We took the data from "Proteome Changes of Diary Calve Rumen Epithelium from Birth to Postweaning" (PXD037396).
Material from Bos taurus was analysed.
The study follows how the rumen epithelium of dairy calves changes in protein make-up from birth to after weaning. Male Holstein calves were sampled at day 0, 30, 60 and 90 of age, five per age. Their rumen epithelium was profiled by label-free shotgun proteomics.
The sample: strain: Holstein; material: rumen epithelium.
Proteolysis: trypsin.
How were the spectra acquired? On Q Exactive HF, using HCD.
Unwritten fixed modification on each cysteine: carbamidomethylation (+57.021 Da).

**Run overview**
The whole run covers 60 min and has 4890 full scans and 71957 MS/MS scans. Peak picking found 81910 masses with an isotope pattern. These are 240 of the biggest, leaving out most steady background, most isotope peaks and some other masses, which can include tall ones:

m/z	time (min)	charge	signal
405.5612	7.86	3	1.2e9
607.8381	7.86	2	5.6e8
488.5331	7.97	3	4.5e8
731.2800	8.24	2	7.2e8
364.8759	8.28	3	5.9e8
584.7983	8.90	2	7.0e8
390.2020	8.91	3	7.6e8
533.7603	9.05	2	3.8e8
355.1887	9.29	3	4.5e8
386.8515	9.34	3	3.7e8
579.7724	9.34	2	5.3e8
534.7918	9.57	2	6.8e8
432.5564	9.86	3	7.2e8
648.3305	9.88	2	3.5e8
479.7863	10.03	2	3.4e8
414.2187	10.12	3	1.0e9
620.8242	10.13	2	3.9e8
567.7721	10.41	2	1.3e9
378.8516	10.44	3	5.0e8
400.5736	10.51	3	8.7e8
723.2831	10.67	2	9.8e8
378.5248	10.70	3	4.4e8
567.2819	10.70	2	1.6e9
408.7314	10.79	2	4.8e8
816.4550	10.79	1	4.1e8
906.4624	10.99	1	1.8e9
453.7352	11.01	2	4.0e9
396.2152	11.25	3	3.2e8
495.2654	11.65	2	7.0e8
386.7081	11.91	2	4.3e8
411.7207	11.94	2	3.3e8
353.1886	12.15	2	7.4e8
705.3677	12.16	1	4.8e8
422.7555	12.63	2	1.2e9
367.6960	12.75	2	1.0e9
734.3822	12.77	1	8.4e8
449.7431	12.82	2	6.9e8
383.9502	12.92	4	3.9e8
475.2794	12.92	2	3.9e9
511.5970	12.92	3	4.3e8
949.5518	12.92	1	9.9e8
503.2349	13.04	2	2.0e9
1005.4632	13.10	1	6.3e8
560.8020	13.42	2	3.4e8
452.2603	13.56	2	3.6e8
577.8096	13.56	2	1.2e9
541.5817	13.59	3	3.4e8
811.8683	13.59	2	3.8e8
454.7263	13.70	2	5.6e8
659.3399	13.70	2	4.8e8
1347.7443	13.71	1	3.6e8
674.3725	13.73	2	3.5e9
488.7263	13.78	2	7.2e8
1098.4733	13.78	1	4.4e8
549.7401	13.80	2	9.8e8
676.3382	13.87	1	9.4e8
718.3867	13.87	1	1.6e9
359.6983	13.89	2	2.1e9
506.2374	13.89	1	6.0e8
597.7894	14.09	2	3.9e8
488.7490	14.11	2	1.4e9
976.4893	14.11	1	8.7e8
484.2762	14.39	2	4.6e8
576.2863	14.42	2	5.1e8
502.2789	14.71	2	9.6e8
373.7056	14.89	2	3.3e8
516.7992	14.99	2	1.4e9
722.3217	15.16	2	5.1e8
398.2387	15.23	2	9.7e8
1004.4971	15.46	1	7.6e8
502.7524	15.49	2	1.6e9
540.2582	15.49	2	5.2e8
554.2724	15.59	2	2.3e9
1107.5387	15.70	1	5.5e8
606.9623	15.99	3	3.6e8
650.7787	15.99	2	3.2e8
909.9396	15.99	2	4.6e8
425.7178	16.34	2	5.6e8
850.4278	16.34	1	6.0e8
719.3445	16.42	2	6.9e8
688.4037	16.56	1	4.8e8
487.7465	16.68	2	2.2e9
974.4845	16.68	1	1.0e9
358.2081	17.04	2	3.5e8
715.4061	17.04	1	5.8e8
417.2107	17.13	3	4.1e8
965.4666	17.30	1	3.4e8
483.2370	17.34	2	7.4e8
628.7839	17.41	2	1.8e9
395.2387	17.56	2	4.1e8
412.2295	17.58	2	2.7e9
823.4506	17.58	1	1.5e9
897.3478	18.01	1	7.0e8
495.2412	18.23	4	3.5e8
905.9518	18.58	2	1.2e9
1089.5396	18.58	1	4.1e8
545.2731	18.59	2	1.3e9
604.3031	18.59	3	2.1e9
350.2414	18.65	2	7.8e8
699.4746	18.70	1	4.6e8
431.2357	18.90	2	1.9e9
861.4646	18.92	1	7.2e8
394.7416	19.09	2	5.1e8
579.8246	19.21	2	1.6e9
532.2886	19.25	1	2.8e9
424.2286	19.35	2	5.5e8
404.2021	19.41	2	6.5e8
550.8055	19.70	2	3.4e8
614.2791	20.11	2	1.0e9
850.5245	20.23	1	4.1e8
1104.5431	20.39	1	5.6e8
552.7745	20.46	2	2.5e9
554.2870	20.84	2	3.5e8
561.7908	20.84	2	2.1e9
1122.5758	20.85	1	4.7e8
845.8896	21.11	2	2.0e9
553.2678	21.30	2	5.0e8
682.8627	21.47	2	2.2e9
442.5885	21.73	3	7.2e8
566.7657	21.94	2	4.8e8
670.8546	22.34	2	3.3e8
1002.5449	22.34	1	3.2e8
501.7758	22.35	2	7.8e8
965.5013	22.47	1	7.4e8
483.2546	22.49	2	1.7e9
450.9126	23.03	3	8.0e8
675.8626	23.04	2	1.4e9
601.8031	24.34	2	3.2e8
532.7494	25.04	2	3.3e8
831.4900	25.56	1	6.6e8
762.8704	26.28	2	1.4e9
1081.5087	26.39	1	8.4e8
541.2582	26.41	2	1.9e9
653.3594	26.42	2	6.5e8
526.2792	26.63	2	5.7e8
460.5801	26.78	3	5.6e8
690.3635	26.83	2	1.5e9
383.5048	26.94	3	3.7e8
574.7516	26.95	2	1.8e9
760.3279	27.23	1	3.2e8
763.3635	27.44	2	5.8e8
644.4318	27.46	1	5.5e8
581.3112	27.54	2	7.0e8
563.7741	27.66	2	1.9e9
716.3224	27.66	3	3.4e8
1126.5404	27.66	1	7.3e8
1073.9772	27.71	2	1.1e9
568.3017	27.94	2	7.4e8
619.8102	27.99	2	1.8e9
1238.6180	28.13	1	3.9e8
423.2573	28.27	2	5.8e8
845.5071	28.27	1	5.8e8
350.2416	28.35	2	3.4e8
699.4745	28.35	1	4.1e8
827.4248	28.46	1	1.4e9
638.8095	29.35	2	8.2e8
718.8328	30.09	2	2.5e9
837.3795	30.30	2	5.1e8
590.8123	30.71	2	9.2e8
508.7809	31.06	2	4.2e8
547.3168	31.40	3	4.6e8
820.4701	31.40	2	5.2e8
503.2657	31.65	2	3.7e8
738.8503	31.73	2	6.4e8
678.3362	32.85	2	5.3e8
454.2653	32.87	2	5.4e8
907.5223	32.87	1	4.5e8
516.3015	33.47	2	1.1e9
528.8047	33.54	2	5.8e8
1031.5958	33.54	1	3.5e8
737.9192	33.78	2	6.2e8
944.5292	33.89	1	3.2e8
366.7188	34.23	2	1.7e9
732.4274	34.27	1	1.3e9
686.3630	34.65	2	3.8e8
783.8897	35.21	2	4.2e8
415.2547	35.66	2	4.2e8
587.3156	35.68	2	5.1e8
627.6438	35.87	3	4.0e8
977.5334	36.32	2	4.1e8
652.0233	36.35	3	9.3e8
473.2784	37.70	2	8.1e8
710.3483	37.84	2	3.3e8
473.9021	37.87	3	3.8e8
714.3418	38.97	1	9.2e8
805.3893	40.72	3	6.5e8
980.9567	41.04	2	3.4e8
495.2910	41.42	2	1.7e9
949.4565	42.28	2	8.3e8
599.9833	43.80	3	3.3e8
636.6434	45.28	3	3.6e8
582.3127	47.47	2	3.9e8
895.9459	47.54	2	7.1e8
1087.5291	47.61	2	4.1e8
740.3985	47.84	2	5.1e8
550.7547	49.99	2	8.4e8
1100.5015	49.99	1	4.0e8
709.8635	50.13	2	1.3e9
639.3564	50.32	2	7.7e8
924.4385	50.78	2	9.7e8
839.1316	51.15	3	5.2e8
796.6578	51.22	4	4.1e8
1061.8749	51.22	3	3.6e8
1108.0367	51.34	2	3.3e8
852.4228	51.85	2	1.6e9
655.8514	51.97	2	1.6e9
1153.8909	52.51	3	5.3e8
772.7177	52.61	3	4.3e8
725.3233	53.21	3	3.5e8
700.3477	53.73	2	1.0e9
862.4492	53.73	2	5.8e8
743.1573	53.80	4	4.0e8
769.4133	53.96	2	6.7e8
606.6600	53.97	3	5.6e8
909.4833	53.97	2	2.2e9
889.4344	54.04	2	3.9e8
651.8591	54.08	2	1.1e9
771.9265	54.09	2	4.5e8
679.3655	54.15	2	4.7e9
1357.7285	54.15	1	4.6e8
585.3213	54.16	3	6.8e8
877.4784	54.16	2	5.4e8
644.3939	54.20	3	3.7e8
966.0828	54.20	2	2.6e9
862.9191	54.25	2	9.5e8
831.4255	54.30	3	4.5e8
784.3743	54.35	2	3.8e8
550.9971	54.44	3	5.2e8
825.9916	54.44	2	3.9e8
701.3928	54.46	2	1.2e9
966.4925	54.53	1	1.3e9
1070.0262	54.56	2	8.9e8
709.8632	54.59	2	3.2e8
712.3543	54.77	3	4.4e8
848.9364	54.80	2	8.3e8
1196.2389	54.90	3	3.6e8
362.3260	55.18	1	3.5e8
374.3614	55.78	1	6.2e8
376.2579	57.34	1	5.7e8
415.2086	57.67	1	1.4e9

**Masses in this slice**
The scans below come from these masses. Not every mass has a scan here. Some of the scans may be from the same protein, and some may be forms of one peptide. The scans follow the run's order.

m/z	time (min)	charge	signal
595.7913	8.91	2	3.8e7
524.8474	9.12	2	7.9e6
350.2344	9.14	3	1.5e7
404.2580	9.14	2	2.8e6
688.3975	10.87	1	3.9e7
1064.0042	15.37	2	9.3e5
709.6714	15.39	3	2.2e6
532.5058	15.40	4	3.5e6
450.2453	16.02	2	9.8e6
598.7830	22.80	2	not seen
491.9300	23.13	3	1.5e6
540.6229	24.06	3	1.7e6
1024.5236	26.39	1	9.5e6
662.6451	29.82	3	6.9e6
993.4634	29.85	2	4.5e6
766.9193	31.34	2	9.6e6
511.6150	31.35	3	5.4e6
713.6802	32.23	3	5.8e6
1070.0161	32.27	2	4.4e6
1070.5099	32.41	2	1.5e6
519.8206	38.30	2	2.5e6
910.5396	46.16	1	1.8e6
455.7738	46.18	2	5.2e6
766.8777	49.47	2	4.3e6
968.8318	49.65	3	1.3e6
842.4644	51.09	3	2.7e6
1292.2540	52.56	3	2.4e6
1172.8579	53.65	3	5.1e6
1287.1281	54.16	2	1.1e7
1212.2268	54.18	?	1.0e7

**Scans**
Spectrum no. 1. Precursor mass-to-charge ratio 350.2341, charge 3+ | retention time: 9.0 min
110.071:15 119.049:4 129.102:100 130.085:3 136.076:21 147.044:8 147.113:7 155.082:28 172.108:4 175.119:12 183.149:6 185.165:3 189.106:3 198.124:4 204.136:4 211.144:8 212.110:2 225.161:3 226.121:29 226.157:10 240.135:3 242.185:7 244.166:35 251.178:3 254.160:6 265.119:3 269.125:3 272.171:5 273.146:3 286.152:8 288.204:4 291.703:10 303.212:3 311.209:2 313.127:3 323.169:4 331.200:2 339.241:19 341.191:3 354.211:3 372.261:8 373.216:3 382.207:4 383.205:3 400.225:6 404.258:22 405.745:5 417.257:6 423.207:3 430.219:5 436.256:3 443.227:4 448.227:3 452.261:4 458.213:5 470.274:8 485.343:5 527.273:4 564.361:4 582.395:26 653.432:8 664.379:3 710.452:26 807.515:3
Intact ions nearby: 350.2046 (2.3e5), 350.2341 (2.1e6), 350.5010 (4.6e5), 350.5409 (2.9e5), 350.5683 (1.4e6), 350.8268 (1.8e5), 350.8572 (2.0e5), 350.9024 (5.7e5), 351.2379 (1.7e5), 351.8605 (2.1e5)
What each peak is: 147.113 y1; 244.166 y2; 372.261 y3; 485.343 y4; 582.395 y5; 291.703 y5^2; 653.432 y6; 710.452 y7; 807.515 y8; 404.258 y8^2; 242.185 b2; 339.241 b3; 564.361 b6; 129.102 y1-H2O; 130.085 y1-NH3; 226.157 y2-H2O; 225.161 b2-NH3; 226.121 PGA internal; 323.169 PGAP internal; 354.211 KPGA internal; 436.256 PGAPL internal
Hits: {"LKPGAPLKPK": 0.99}

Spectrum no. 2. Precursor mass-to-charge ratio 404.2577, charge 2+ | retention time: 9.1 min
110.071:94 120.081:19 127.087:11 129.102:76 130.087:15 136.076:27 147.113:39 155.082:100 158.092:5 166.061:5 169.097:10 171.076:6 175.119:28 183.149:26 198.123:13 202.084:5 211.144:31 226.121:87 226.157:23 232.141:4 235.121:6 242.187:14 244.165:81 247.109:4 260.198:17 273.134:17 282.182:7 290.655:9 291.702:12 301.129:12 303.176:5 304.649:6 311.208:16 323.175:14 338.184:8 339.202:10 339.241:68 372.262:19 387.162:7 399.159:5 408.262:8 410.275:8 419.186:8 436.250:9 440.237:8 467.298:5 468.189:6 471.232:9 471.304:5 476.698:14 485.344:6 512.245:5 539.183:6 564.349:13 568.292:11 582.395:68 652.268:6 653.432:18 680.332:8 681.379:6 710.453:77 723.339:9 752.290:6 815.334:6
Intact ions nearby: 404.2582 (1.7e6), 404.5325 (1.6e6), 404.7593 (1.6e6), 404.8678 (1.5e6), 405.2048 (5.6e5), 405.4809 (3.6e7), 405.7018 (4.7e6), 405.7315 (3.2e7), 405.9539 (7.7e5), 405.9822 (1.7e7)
Against scan 1, this peptide measures about 241.18 Da lighter. Shared peaks include that scan's y1, y2, y3, y4, y5, y5^2, y6 and y7. Shifted by that mass: that scan's b6 to 323.175 (b4 here).
What each peak is: 147.113 y1; 244.165 y2; 372.262 y3; 485.344 y4; 582.395 y5; 291.702 y5^2; 653.432 y6; 710.453 y7; 155.082 b2; 226.121 b3; 323.175 b4; 436.250 b5; 564.349 b6; 129.102 y1-H2O; 130.087 y1-NH3; 226.157 y2-H2O; 127.087 a2; 198.123 a3; 408.262 a5; 169.097 AP internal; 183.149 PL-CO internal; 211.144 PL internal; 242.187 LK internal; 282.182 APL internal; 339.202 GAPL internal; 339.241 PLK internal; 410.275 APLK internal
Hits: {"PGAPLKPK": 0.99}

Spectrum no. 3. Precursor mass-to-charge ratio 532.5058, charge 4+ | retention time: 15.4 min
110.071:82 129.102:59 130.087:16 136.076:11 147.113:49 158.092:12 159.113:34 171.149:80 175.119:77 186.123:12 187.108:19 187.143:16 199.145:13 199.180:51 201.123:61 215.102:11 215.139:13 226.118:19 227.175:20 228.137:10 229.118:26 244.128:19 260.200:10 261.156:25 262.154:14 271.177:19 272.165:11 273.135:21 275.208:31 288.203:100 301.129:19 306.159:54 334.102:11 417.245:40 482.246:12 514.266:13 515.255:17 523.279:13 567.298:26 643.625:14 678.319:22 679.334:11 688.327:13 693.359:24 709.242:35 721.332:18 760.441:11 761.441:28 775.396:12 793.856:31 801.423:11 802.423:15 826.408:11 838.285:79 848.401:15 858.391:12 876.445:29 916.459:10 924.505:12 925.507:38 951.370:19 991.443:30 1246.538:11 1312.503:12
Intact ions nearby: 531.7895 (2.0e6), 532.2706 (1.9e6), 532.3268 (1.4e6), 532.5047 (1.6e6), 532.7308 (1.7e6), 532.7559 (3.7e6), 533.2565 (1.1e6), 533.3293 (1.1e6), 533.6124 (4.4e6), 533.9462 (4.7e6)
What each peak is: 147.113 y1; 275.208 y2; 721.332 y6; 858.391 y7; 1246.538 y10; 793.856 y13^2; 643.625 y16^3; 199.145 b2; 129.102 y1-H2O; 130.087 y1-NH3; 187.108 y3-NH3^2; 244.128 y4-H2O^2; 523.279 b5-H2O; 171.149 a2; 110.071 imm(H)
Hits: {"VVDLNPDKN(deam)CIHTDDDKK": 0.85, "none of these": 0.15}

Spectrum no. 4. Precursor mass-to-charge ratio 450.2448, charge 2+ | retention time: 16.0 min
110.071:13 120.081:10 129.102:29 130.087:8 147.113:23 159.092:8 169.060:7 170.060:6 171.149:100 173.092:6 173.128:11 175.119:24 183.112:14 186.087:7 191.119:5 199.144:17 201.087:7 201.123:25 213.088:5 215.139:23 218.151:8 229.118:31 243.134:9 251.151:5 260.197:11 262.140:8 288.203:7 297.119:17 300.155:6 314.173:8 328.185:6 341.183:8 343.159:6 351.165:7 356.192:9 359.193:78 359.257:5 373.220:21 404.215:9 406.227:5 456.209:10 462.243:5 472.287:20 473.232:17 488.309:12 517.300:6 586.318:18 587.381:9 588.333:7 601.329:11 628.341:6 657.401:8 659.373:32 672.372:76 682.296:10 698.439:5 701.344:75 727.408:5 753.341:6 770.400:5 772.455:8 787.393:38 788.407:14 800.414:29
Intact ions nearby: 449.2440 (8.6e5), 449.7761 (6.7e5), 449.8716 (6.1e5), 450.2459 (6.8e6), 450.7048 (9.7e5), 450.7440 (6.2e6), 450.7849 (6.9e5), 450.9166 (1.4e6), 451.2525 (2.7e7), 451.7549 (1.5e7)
What each peak is: 147.113 y1; 262.140 y2; 359.193 y3; 473.232 y4; 586.318 y5; 701.344 y6; 800.414 y7; 199.144 b2; 314.173 b3; 129.102 y1-H2O; 130.087 y1-NH3; 341.183 y3-H2O; 456.209 y4-NH3; 171.149 a2; 328.185 VDL internal; 343.159 DLN internal
Hits: {"VVDLNPDK": 0.99}

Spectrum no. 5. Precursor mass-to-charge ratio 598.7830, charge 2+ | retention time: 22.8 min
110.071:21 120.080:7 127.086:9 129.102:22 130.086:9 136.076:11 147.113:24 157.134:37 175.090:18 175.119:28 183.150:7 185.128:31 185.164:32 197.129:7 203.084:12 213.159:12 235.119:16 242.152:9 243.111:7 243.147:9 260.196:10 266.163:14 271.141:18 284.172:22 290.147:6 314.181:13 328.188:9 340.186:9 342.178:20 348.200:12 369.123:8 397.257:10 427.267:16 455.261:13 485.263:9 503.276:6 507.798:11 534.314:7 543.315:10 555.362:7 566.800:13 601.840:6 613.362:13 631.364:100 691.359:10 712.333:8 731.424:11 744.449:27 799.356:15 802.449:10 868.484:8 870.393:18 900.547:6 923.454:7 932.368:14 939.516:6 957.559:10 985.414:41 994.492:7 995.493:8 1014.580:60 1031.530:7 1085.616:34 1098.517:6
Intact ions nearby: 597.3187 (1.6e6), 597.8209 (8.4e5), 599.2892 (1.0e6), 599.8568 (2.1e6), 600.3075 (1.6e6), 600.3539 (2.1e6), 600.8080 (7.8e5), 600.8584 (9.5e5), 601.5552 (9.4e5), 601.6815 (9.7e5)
What each peak is: 147.113 y1; 691.359 y7; 923.454 y9; 994.492 y10; 203.084 b2; 129.102 y1-H2O; 130.086 y1-NH3; 175.090 a2; 995.493 y10 M+1
Hits: {"AMATMGDTLASK": 0.85, "none of these": 0.15}

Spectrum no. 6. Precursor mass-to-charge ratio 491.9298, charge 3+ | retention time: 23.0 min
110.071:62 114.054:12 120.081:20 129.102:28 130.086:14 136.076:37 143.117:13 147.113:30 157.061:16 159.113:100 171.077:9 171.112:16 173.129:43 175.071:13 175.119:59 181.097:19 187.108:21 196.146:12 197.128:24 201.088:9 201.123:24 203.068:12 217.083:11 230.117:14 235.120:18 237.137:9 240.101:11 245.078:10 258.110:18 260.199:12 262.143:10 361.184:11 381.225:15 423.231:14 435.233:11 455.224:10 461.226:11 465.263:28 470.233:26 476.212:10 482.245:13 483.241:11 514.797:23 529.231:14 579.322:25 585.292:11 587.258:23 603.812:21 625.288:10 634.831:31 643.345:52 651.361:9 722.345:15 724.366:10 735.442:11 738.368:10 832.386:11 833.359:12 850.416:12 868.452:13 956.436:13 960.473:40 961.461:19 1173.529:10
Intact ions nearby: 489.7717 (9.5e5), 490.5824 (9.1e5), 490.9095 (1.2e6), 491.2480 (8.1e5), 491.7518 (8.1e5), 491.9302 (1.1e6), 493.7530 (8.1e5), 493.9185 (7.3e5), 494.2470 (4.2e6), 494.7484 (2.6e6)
What each peak is: 175.119 y1; 585.292 y4; 722.345 y5; 850.416 y6; 482.245 y7^2; 603.812 y10^2; 171.112 b2; 143.117 a2; 110.071 imm(H)
Hits: {"LGPGSVLQHCHLR": 0.99}

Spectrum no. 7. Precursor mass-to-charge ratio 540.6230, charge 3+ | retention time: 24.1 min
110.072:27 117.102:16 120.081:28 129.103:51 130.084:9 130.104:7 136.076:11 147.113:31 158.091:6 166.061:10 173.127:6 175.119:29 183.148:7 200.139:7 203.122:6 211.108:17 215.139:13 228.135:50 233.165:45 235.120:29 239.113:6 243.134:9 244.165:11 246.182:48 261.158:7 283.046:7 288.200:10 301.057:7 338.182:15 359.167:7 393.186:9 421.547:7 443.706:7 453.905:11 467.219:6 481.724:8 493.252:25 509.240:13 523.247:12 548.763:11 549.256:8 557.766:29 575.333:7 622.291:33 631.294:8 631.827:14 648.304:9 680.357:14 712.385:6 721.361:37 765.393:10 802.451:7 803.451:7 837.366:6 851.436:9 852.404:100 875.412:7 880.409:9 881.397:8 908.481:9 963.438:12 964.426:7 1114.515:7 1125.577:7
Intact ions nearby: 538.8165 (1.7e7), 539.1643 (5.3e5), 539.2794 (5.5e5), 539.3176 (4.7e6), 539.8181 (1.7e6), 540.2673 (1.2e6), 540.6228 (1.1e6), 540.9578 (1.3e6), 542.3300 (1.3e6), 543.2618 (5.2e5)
What each peak is: 147.113 y1; 246.182 y2; 575.333 y5; 712.385 y6; 1125.577 y10; 631.827 y11^2; 680.357 y12^2; 453.905 y12^3; 261.158 b2; 129.103 y1-H2O; 130.084 y1-NH3; 233.165 a2; 648.304 PHENGI internal; 110.072 imm(H); 120.081 imm(F); 130.104 y1-H2O M+1
Hits: {"FIPHENGIHTIDVK": 0.99}

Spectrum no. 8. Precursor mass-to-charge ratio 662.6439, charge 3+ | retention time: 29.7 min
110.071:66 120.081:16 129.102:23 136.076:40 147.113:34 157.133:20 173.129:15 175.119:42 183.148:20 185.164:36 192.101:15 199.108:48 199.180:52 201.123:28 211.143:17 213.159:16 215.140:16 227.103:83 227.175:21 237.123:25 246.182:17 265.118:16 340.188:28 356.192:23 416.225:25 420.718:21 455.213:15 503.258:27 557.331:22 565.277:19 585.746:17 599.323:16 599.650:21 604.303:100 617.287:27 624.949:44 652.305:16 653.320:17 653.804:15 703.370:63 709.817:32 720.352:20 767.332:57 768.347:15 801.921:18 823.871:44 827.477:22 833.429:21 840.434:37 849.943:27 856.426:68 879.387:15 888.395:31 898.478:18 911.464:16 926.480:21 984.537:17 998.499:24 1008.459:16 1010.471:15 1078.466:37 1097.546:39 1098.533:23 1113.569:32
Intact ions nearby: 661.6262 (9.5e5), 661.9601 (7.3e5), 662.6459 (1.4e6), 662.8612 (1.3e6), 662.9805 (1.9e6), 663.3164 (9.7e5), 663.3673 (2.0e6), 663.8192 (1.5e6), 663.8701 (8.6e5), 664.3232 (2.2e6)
What each peak is: 175.119 y1; 416.225 y4; 503.258 y5; 604.303 y6; 703.370 y7; 840.434 y8; 420.718 y8^2; 911.464 y9; 998.499 y10; 565.277 y11^2; 709.817 y14^2; 767.332 y15^2; 823.871 y16^2; 888.395 y17^2; 624.949 y18^3; 211.143 b2; 340.188 b3; 879.387 y17-H2O^2; 183.148 a2; 455.213 PEID internal; 110.071 imm(H)
Hits: {"IPEIDSSDMSAHVTSPSGR": 0.99}

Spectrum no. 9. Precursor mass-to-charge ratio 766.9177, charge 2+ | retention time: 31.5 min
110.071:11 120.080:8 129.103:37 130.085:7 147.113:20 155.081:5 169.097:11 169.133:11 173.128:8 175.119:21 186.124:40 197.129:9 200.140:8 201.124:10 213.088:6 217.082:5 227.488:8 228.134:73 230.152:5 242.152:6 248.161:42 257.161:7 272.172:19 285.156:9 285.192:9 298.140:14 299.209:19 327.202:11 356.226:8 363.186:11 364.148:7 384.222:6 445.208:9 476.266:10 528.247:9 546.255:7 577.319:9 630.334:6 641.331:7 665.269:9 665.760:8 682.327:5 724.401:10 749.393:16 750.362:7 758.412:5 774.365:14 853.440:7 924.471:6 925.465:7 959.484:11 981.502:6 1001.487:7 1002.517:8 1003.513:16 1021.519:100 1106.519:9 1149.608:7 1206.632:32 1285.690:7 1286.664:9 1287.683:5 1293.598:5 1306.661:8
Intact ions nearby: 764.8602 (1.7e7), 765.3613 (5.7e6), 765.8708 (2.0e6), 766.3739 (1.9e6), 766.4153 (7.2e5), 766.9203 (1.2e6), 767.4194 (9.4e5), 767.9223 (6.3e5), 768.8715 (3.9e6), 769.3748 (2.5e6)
What each peak is: 147.113 y1; 248.161 y2; 363.186 y3; 476.266 y4; 577.319 y5; 853.440 y7; 924.471 y8; 1021.519 y9; 1149.608 y10; 1206.632 y11; 228.134 b3; 327.202 b4; 384.222 b5; 1285.690 b13; 129.103 y1-H2O; 130.085 y1-NH3; 230.152 y2-H2O; 1003.513 y9-H2O; 1287.683 y12-H2O; 200.140 a3; 299.209 a4; 356.226 a5; 758.412 parent-NH3^2; 169.097 PA internal; 186.124 GK internal; 217.082 DT internal; 285.192 VGK internal; 298.140 PAE internal; 445.208 PAEF internal; 546.255 PAEFT internal; 120.080 imm(F)
Hits: {"GGLVGKPAEFTIDTK": 0.99}

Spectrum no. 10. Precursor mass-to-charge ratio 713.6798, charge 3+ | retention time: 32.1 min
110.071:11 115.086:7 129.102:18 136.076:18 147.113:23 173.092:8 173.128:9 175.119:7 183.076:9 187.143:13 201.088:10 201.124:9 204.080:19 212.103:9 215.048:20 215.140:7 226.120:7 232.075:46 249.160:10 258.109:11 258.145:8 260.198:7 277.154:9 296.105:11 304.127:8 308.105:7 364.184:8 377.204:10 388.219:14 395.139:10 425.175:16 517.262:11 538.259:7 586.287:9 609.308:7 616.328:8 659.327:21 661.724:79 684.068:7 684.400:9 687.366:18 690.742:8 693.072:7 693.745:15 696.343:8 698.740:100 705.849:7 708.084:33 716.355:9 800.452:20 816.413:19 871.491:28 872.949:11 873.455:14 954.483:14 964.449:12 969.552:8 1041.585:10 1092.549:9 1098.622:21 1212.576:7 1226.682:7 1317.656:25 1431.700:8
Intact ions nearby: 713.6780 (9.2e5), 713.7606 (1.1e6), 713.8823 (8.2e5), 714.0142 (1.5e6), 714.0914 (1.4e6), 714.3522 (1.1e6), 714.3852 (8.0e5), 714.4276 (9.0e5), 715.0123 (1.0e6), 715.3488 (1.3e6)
What each peak is: 147.113 y1; 377.204 y3; 964.449 y8; 1092.549 y9; 1317.656 y11; 659.327 y11^2; 1431.700 y12; 716.355 y12^2; 816.413 y14^2; 872.949 y15^2; 954.483 y16^2; 232.075 b2; 395.139 b3; 129.102 y1-H2O; 258.145 y2-H2O; 538.259 y9-NH3^2; 204.080 a2; 136.076 imm(Y); 873.455 y15^2 M+1
Hits: {"ACYLSINPQKDETLETEK": 0.99}
Likely interfering peptide: EAGAGGLAIAVEGPSK, charge 2, m/z 713.88; its peaks: 201.088 b2; 258.109 b3; 388.219 y4; 517.262 y5; 616.328 y6; 687.366 y7; 800.452 y8; 871.491 y9; 1098.622 y12; 1226.682 y14

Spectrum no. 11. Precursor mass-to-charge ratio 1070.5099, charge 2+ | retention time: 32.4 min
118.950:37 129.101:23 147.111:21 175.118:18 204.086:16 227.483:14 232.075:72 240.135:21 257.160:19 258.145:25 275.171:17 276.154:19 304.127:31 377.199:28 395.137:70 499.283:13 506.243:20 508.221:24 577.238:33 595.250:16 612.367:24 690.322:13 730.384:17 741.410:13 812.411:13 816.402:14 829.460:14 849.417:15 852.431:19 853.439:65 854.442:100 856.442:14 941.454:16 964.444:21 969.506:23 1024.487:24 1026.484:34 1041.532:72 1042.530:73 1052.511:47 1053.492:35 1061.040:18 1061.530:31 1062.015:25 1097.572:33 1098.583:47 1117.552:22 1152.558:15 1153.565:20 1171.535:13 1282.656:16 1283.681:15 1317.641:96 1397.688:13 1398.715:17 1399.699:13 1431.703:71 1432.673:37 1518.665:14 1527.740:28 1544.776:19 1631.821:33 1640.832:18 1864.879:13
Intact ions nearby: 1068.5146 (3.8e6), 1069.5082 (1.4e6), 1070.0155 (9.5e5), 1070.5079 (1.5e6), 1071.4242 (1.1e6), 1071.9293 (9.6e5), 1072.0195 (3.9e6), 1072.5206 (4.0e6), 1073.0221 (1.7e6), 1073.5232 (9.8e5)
What each peak is: 147.111 y1; 276.154 y2; 377.199 y3; 506.243 y4; 849.417 y7; 964.444 y8; 1317.641 y11; 1431.703 y12; 1544.776 y13; 1631.821 y14; 816.402 y14^2; 232.075 b2; 395.137 b3; 508.221 b4; 595.250 b5; 129.101 y1-H2O; 258.145 y2-H2O; 1527.740 y13-NH3; 577.238 b5-H2O; 690.322 b6-H2O
Hits: {"ACYLSINPQKDETLETEK at M+1": 0.90}

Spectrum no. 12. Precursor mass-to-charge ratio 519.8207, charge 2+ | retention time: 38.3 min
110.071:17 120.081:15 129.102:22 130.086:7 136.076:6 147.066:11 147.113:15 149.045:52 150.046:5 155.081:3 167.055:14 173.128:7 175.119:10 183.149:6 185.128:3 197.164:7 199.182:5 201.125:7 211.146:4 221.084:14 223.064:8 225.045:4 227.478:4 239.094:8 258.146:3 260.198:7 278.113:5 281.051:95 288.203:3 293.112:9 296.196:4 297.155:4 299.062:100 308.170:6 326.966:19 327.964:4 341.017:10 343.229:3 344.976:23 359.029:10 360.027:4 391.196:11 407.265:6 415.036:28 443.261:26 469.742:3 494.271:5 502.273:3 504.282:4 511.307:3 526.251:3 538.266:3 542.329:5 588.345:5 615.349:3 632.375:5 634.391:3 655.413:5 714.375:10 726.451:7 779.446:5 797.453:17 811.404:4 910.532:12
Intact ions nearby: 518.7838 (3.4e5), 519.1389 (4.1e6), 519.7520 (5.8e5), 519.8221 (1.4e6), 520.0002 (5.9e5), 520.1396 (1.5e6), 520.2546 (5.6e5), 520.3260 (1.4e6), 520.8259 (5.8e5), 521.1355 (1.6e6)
What each peak is: 147.113 y1; 260.198 y2; 407.265 y3; 634.391 y5; 797.453 y6; 910.532 y7; 632.375 b5; 779.446 b6; 129.102 y1-H2O; 130.086 y1-NH3; 615.349 b5-NH3; 511.307 parent-NH3^2; 120.081 imm(F); 136.076 imm(Y)
Hits: {"KLYNLFLK": 0.90}
Likely interfering peptide: LSLALVPAQK, charge 2, m/z 520.33; its peaks: 201.125 b2; 443.261 y4; 542.329 y5; 655.413 y6; 726.451 y7

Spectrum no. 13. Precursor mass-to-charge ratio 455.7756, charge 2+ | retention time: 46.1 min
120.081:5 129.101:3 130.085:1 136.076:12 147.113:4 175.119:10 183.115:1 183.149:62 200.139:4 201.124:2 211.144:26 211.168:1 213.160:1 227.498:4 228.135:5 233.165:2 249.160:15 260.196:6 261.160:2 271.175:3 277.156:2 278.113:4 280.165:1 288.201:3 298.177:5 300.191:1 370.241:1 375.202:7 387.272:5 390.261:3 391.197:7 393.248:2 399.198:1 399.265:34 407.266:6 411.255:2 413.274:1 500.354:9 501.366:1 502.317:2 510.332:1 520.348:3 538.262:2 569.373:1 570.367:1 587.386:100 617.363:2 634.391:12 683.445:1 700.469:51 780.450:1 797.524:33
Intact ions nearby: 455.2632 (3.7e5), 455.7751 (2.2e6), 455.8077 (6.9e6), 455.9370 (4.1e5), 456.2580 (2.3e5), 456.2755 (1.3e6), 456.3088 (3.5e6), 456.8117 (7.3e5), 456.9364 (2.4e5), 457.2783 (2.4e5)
Compared with scan 12, the neutral mass is about 128.09 Da lighter. The peaks in common include scan 12's y1, y2, y3 and y5.
What each peak is: 147.113 y1; 260.196 y2; 407.266 y3; 520.348 y4; 634.391 y5; 277.156 b2; 391.197 b3; 129.101 y1-H2O; 130.085 y1-NH3; 617.363 y5-NH3; 249.160 a2; 120.081 imm(F); 136.076 imm(Y)
Hits: {"LYNLFLK": 0.99}
Likely interfering peptide: IPISLVLR, charge 2, m/z 455.81; its peaks: 175.119 y1; 211.144 b2; 288.201 y2; 387.272 y3; 500.354 y4; 587.386 y5; 700.469 y6; 797.524 y7

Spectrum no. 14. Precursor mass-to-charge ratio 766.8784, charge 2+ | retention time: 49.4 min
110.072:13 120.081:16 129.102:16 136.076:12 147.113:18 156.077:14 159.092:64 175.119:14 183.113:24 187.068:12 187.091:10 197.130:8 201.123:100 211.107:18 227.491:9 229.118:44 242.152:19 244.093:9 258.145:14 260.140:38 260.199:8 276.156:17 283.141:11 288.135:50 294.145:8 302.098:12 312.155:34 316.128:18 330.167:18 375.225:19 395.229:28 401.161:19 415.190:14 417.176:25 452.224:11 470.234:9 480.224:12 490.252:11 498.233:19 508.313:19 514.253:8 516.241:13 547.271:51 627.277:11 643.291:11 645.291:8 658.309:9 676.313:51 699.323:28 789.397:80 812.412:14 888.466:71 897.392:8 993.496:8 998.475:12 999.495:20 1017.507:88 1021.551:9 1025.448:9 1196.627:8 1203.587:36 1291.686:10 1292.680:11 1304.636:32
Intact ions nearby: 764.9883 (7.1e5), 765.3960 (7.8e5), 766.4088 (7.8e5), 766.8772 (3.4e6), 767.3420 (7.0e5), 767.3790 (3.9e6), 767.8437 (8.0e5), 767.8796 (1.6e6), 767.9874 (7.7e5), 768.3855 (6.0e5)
What each peak is: 147.113 y1; 276.156 y2; 375.225 y3; 490.252 y4; 547.271 y5; 676.313 y6; 789.397 y7; 888.466 y8; 1017.507 y9; 1203.587 y10; 1304.636 y11; 229.118 b2; 330.167 b3; 516.241 b4; 645.291 b5; 129.102 y1-H2O; 258.145 y2-H2O; 658.309 y6-H2O; 999.495 y9-H2O; 211.107 b2-H2O; 312.155 b3-H2O; 498.233 b4-H2O; 627.277 b5-H2O; 201.123 a2; 260.140 TW-CO internal; 288.135 TW internal; 302.098 EGD internal; 316.128 WE internal; 417.176 TWE internal; 159.092 imm(W)
Hits: {"EVTWEVLEGDVEK": 0.99}

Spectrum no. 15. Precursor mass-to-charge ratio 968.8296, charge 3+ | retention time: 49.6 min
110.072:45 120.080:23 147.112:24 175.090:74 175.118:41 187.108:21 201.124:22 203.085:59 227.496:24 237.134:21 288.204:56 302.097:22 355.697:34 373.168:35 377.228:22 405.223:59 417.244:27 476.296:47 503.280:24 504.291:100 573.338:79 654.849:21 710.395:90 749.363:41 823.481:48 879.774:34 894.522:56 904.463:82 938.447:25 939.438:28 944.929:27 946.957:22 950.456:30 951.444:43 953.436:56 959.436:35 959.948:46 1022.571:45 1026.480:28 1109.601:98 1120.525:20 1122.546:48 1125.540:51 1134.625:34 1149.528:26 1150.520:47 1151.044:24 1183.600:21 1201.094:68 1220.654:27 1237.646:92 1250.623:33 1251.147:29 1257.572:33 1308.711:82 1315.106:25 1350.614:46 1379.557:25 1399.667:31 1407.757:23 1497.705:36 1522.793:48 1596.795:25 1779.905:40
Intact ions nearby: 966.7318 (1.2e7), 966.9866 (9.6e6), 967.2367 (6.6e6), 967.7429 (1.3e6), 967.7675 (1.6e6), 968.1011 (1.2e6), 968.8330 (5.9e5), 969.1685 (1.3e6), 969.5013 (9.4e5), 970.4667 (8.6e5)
What each peak is: 175.118 y1; 288.204 y2; 417.244 y3; 573.338 y5; 710.395 y6; 355.697 y6^2; 823.481 y7; 894.522 y8; 1022.571 y9; 1109.601 y10; 1237.646 y11; 1308.711 y12; 654.849 y12^2; 1407.757 y13; 1522.793 y14; 1779.905 y17; 1201.094 y23^2; 1250.623 y24^2; 879.774 y25^3; 405.223 b4; 504.291 b5; 1026.480 b10; 1125.540 b11; 1497.705 b15; 749.363 b15^2; 1596.795 b16; 503.280 y9-NH3^2; 1220.654 y11-NH3; 377.228 a4; 476.296 a5; 187.108 VS internal; 237.134 HV internal; 373.168 SGLD internal; 110.072 imm(H); 120.080 imm(F)
Hits: {"GPIHVGTGCFVSGLDVAQSQALHGVELR": 0.99}

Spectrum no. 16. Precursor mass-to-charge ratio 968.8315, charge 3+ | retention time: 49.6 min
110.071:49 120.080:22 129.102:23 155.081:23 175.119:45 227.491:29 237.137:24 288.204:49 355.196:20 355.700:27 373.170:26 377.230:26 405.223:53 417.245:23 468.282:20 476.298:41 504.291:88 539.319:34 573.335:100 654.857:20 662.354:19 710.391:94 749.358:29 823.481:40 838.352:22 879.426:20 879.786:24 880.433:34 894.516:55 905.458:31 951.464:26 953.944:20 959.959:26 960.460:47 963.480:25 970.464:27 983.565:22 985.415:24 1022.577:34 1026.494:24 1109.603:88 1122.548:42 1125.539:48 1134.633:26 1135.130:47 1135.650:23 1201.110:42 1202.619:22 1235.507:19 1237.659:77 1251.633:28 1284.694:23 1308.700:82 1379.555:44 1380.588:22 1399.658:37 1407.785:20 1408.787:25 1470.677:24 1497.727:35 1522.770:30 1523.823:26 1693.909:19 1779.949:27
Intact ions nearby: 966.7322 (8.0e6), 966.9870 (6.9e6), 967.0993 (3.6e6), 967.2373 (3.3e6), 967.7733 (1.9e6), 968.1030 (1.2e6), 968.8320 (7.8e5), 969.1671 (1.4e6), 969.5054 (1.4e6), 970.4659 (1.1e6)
The same precursor as scan 15 and at about the same time. Shared peaks include that scan's y9, y10, y11, y12, y12^2, y13, y14 and y23^2.
What each peak is: 175.119 y1; 288.204 y2; 417.245 y3; 573.335 y5; 710.391 y6; 355.700 y6^2; 823.481 y7; 894.516 y8; 1022.577 y9; 1109.603 y10; 1237.659 y11; 1308.700 y12; 654.857 y12^2; 1407.785 y13; 1522.770 y14; 1779.949 y17; 1201.110 y23^2; 155.081 b2; 405.223 b4; 504.291 b5; 662.354 b7; 879.426 b9; 1026.494 b10; 1125.539 b11; 1497.727 b15; 749.358 b15^2; 377.230 a4; 476.298 a5; 237.137 HV internal; 373.170 SGLD internal; 110.071 imm(H); 120.080 imm(F); 1408.787 y13 M+1
Hits: {"GPIHVGTGCFVSGLDVAQSQALHGVELR": 0.99}

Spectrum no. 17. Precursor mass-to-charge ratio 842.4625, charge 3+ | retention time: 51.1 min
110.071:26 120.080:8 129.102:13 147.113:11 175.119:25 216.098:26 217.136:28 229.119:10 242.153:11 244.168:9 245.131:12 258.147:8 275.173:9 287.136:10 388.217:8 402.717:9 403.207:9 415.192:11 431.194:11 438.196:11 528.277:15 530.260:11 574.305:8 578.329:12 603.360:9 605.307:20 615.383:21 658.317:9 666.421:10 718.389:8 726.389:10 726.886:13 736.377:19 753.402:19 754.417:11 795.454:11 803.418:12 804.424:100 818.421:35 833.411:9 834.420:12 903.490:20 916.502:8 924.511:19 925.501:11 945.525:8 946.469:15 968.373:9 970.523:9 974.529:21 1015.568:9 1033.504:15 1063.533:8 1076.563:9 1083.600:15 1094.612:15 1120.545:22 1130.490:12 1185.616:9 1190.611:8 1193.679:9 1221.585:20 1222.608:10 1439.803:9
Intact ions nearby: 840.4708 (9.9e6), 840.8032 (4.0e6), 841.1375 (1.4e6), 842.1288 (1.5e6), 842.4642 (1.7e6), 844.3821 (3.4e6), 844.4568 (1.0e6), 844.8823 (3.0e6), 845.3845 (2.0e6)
What each peak is: 147.113 y1; 275.173 y2; 578.329 y5; 804.424 y7; 402.717 y7^2; 903.490 y8; 974.529 y9; 216.098 b2; 287.136 b3; 415.192 b4; 528.277 b5; 1094.612 b10; 1193.679 b11; 726.389 b13^2; 129.102 y1-H2O; 258.147 y2-NH3; 1185.616 y11-NH3; 431.194 PEGF internal; 530.260 PEGFV internal; 658.317 PEGFVQ internal; 666.421 PLKVEV internal; 120.080 imm(F); 726.886 b13^2 M+1
Hits: {"SQAQLPLKVEVEEVAVPEGFVQK at M+1": 0.99}

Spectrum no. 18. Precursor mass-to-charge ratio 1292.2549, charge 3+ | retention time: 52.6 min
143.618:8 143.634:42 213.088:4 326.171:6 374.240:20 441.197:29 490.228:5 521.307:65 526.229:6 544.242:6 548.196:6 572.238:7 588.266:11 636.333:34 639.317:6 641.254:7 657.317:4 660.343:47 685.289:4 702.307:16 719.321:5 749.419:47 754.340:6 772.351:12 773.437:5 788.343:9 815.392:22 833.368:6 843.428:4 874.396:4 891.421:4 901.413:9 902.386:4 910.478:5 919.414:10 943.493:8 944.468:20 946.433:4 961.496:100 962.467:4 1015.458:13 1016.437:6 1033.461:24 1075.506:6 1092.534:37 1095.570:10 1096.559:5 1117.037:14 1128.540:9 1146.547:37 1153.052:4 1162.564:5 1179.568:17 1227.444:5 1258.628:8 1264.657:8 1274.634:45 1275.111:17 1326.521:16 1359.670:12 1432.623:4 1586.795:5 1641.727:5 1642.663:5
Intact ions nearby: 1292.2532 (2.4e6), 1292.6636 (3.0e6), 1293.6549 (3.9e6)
What each peak is: 660.343 y6; 773.437 y7; 910.478 y8; 1095.570 y11; 1258.628 y12; 1359.670 y13; 1586.795 y15; 843.428 y16^2; 1117.037 y21^2; 1274.634 y24^2; 1227.444 b11; 1326.521 b12
Hits: {"DNKDGSCSAEYVPFAPGDYDVNITYGGAHIPGSPFR at M+1": 0.90}

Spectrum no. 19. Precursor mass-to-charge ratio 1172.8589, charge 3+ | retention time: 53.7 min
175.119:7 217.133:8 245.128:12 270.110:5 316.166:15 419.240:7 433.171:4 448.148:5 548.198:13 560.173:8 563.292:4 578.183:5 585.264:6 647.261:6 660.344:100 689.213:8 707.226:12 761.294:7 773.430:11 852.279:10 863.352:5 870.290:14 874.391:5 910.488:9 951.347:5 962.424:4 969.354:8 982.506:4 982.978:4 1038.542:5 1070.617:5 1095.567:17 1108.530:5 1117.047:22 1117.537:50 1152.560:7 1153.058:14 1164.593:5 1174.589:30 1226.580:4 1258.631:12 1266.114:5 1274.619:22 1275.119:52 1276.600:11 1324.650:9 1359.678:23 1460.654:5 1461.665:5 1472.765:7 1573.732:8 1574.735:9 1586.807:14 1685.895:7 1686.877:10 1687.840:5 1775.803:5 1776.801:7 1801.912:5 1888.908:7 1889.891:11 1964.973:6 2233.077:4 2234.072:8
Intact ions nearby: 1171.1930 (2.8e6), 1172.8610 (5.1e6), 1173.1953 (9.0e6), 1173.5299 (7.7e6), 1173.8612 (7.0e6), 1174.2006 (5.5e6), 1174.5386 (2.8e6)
What each peak is: 175.119 y1; 419.240 y3; 563.292 y5; 660.344 y6; 773.430 y7; 910.488 y8; 1038.542 y10; 1095.567 y11; 1258.631 y12; 1359.678 y13; 1472.765 y14; 1586.807 y15; 1685.895 y16; 2233.077 y21; 1117.047 y21^2; 1152.560 y22^2; 1274.619 y24^2; 578.183 b6; 707.226 b7; 870.290 b8; 969.354 b9; 245.128 y4-NH3^2; 1108.530 y21-NH3^2; 1266.114 y24-NH3^2; 1461.665 y27-NH3^2; 560.173 b6-H2O; 689.213 b7-H2O; 852.279 b8-H2O; 951.347 b9-H2O; 270.110 PGD internal; 316.166 PFA internal; 433.171 PGDY internal; 448.148 CSAE internal; 548.198 PGDYD internal; 585.264 PFAPGD internal; 1153.058 y22^2 M+1; 1275.119 y24^2 M+1; 2234.072 y21 M+1
Hits: {"DGSCSAEYVPFAPGDYDVNITYGGAHIPGSPFR": 0.99}

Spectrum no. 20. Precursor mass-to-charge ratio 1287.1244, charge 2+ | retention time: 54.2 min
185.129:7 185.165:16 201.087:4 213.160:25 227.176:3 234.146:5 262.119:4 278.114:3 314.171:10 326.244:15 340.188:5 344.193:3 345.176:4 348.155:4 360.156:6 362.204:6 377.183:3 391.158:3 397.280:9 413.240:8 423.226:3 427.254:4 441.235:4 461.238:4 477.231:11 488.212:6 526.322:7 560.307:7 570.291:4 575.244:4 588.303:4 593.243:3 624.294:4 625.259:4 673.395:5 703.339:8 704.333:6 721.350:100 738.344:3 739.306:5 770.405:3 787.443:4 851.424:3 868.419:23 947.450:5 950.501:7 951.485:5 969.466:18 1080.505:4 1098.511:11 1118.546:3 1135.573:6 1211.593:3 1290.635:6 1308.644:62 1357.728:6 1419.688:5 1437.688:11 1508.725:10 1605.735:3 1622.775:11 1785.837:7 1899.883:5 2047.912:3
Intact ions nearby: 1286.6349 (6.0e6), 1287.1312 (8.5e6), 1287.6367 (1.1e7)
What each peak is: 234.146 y2; 362.204 y3; 477.231 y4; 624.294 y5; 721.350 y6; 868.419 y7; 969.466 y8; 1098.511 y9; 1211.593 y10; 1308.644 y11; 1437.688 y12; 1508.725 y13; 1622.775 y14; 1785.837 y15; 1899.883 y16; 213.160 b2; 326.244 b3; 397.280 b4; 526.322 b5; 673.395 b6; 787.443 b7; 950.501 b8; 1135.573 b10; 344.193 y3-H2O; 345.176 y3-NH3; 703.339 y6-H2O; 704.333 y6-NH3; 1080.505 y9-H2O; 1290.635 y11-H2O; 1419.688 y12-H2O; 1605.735 y14-NH3; 770.405 b7-NH3; 1118.546 b10-NH3; 185.165 a2; 185.129 LA internal; 201.087 AE internal; 227.176 IL internal; 262.119 FN internal; 278.114 NY internal; 314.171 LAE internal; 340.188 EPL internal; 348.155 AEF internal; 360.156 PFD internal; 391.158 EFN internal; 427.254 ILAE internal; 441.235 PLET internal; 461.238 LAEF internal; 488.212 PFDQ internal; 575.244 PFDQS internal; 588.303 PLETF internal
Hits: {"VILAEFNYNAEPLETFPFDQSK at M+1": 0.90}

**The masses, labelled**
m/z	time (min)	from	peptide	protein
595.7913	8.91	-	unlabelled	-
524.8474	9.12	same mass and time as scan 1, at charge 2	LKPGAPLKPK	FLNB
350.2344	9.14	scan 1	LKPGAPLKPK	FLNB
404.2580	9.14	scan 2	PGAPLKPK	FLNB
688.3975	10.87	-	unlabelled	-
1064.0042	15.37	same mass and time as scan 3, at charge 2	VVDLNPDKN(deam)CIHTDDDKK	SQOR
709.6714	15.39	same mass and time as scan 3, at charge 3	VVDLNPDKN(deam)CIHTDDDKK	SQOR
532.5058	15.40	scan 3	VVDLNPDKN(deam)CIHTDDDKK	SQOR
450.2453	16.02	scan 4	VVDLNPDK	SQOR
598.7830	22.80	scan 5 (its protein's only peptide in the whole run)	AMATMGDTLASK	SEC16A (rests on one peptide)
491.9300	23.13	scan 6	LGPGSVLQHCHLR	FCSK
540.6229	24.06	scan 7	FIPHENGIHTIDVK	FLNB
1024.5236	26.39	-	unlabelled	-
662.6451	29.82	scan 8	IPEIDSSDMSAHVTSPSGR	FLNB
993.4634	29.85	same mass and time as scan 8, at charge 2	IPEIDSSDMSAHVTSPSGR	FLNB
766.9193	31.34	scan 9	GGLVGKPAEFTIDTK	FLNB
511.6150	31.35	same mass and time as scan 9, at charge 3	GGLVGKPAEFTIDTK	FLNB
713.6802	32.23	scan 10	ACYLSINPQKDETLETEK	ACTR1A
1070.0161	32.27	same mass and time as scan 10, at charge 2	ACYLSINPQKDETLETEK	ACTR1A
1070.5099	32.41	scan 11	ACYLSINPQKDETLETEK at M+1	ACTR1A
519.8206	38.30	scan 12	KLYNLFLK	SUCLG2
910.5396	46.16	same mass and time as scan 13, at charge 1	LYNLFLK	SUCLG2
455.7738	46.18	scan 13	LYNLFLK	SUCLG2
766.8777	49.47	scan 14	EVTWEVLEGDVEK	SSB
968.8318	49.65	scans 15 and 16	GPIHVGTGCFVSGLDVAQSQALHGVELR	FCSK
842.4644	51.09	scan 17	SQAQLPLKVEVEEVAVPEGFVQK at M+1	FCSK
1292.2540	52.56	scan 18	DNKDGSCSAEYVPFAPGDYDVNITYGGAHIPGSPFR at M+1	FLNB
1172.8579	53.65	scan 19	DGSCSAEYVPFAPGDYDVNITYGGAHIPGSPFR	FLNB
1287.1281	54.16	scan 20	VILAEFNYNAEPLETFPFDQSK at M+1	SQOR
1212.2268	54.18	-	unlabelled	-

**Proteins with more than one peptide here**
- Scans 1, 2, 7, 8, 9, 18 and 19: 7 peptides of Filamin B (FLNB, E1BKX7). These scans cover residues 242-251, 1052-1066, 1377-1412, 2152-2170 and 2378-2391 of its 2633 residues.
- Scans 3, 4 and 20: 3 peptides of Sulfide:quinone oxidoreductase, mitochondrial (SQOR, F1MKF8). These scans cover residues 118-135 and 388-409 of its 450 residues.
- Scans 6, 15, 16 and 17: 3 peptides of L-fucose kinase (FCSK, A6QP44). These scans cover residues 378-418 and 900-922 of its 1079 residues.
- Scans 12 and 13: 2 peptides of Succinate--CoA ligase [GDP-forming] subunit beta, mitochondrial (SUCLG2, Q3MHX5). These scans cover residues 227-234 of its 432 residues.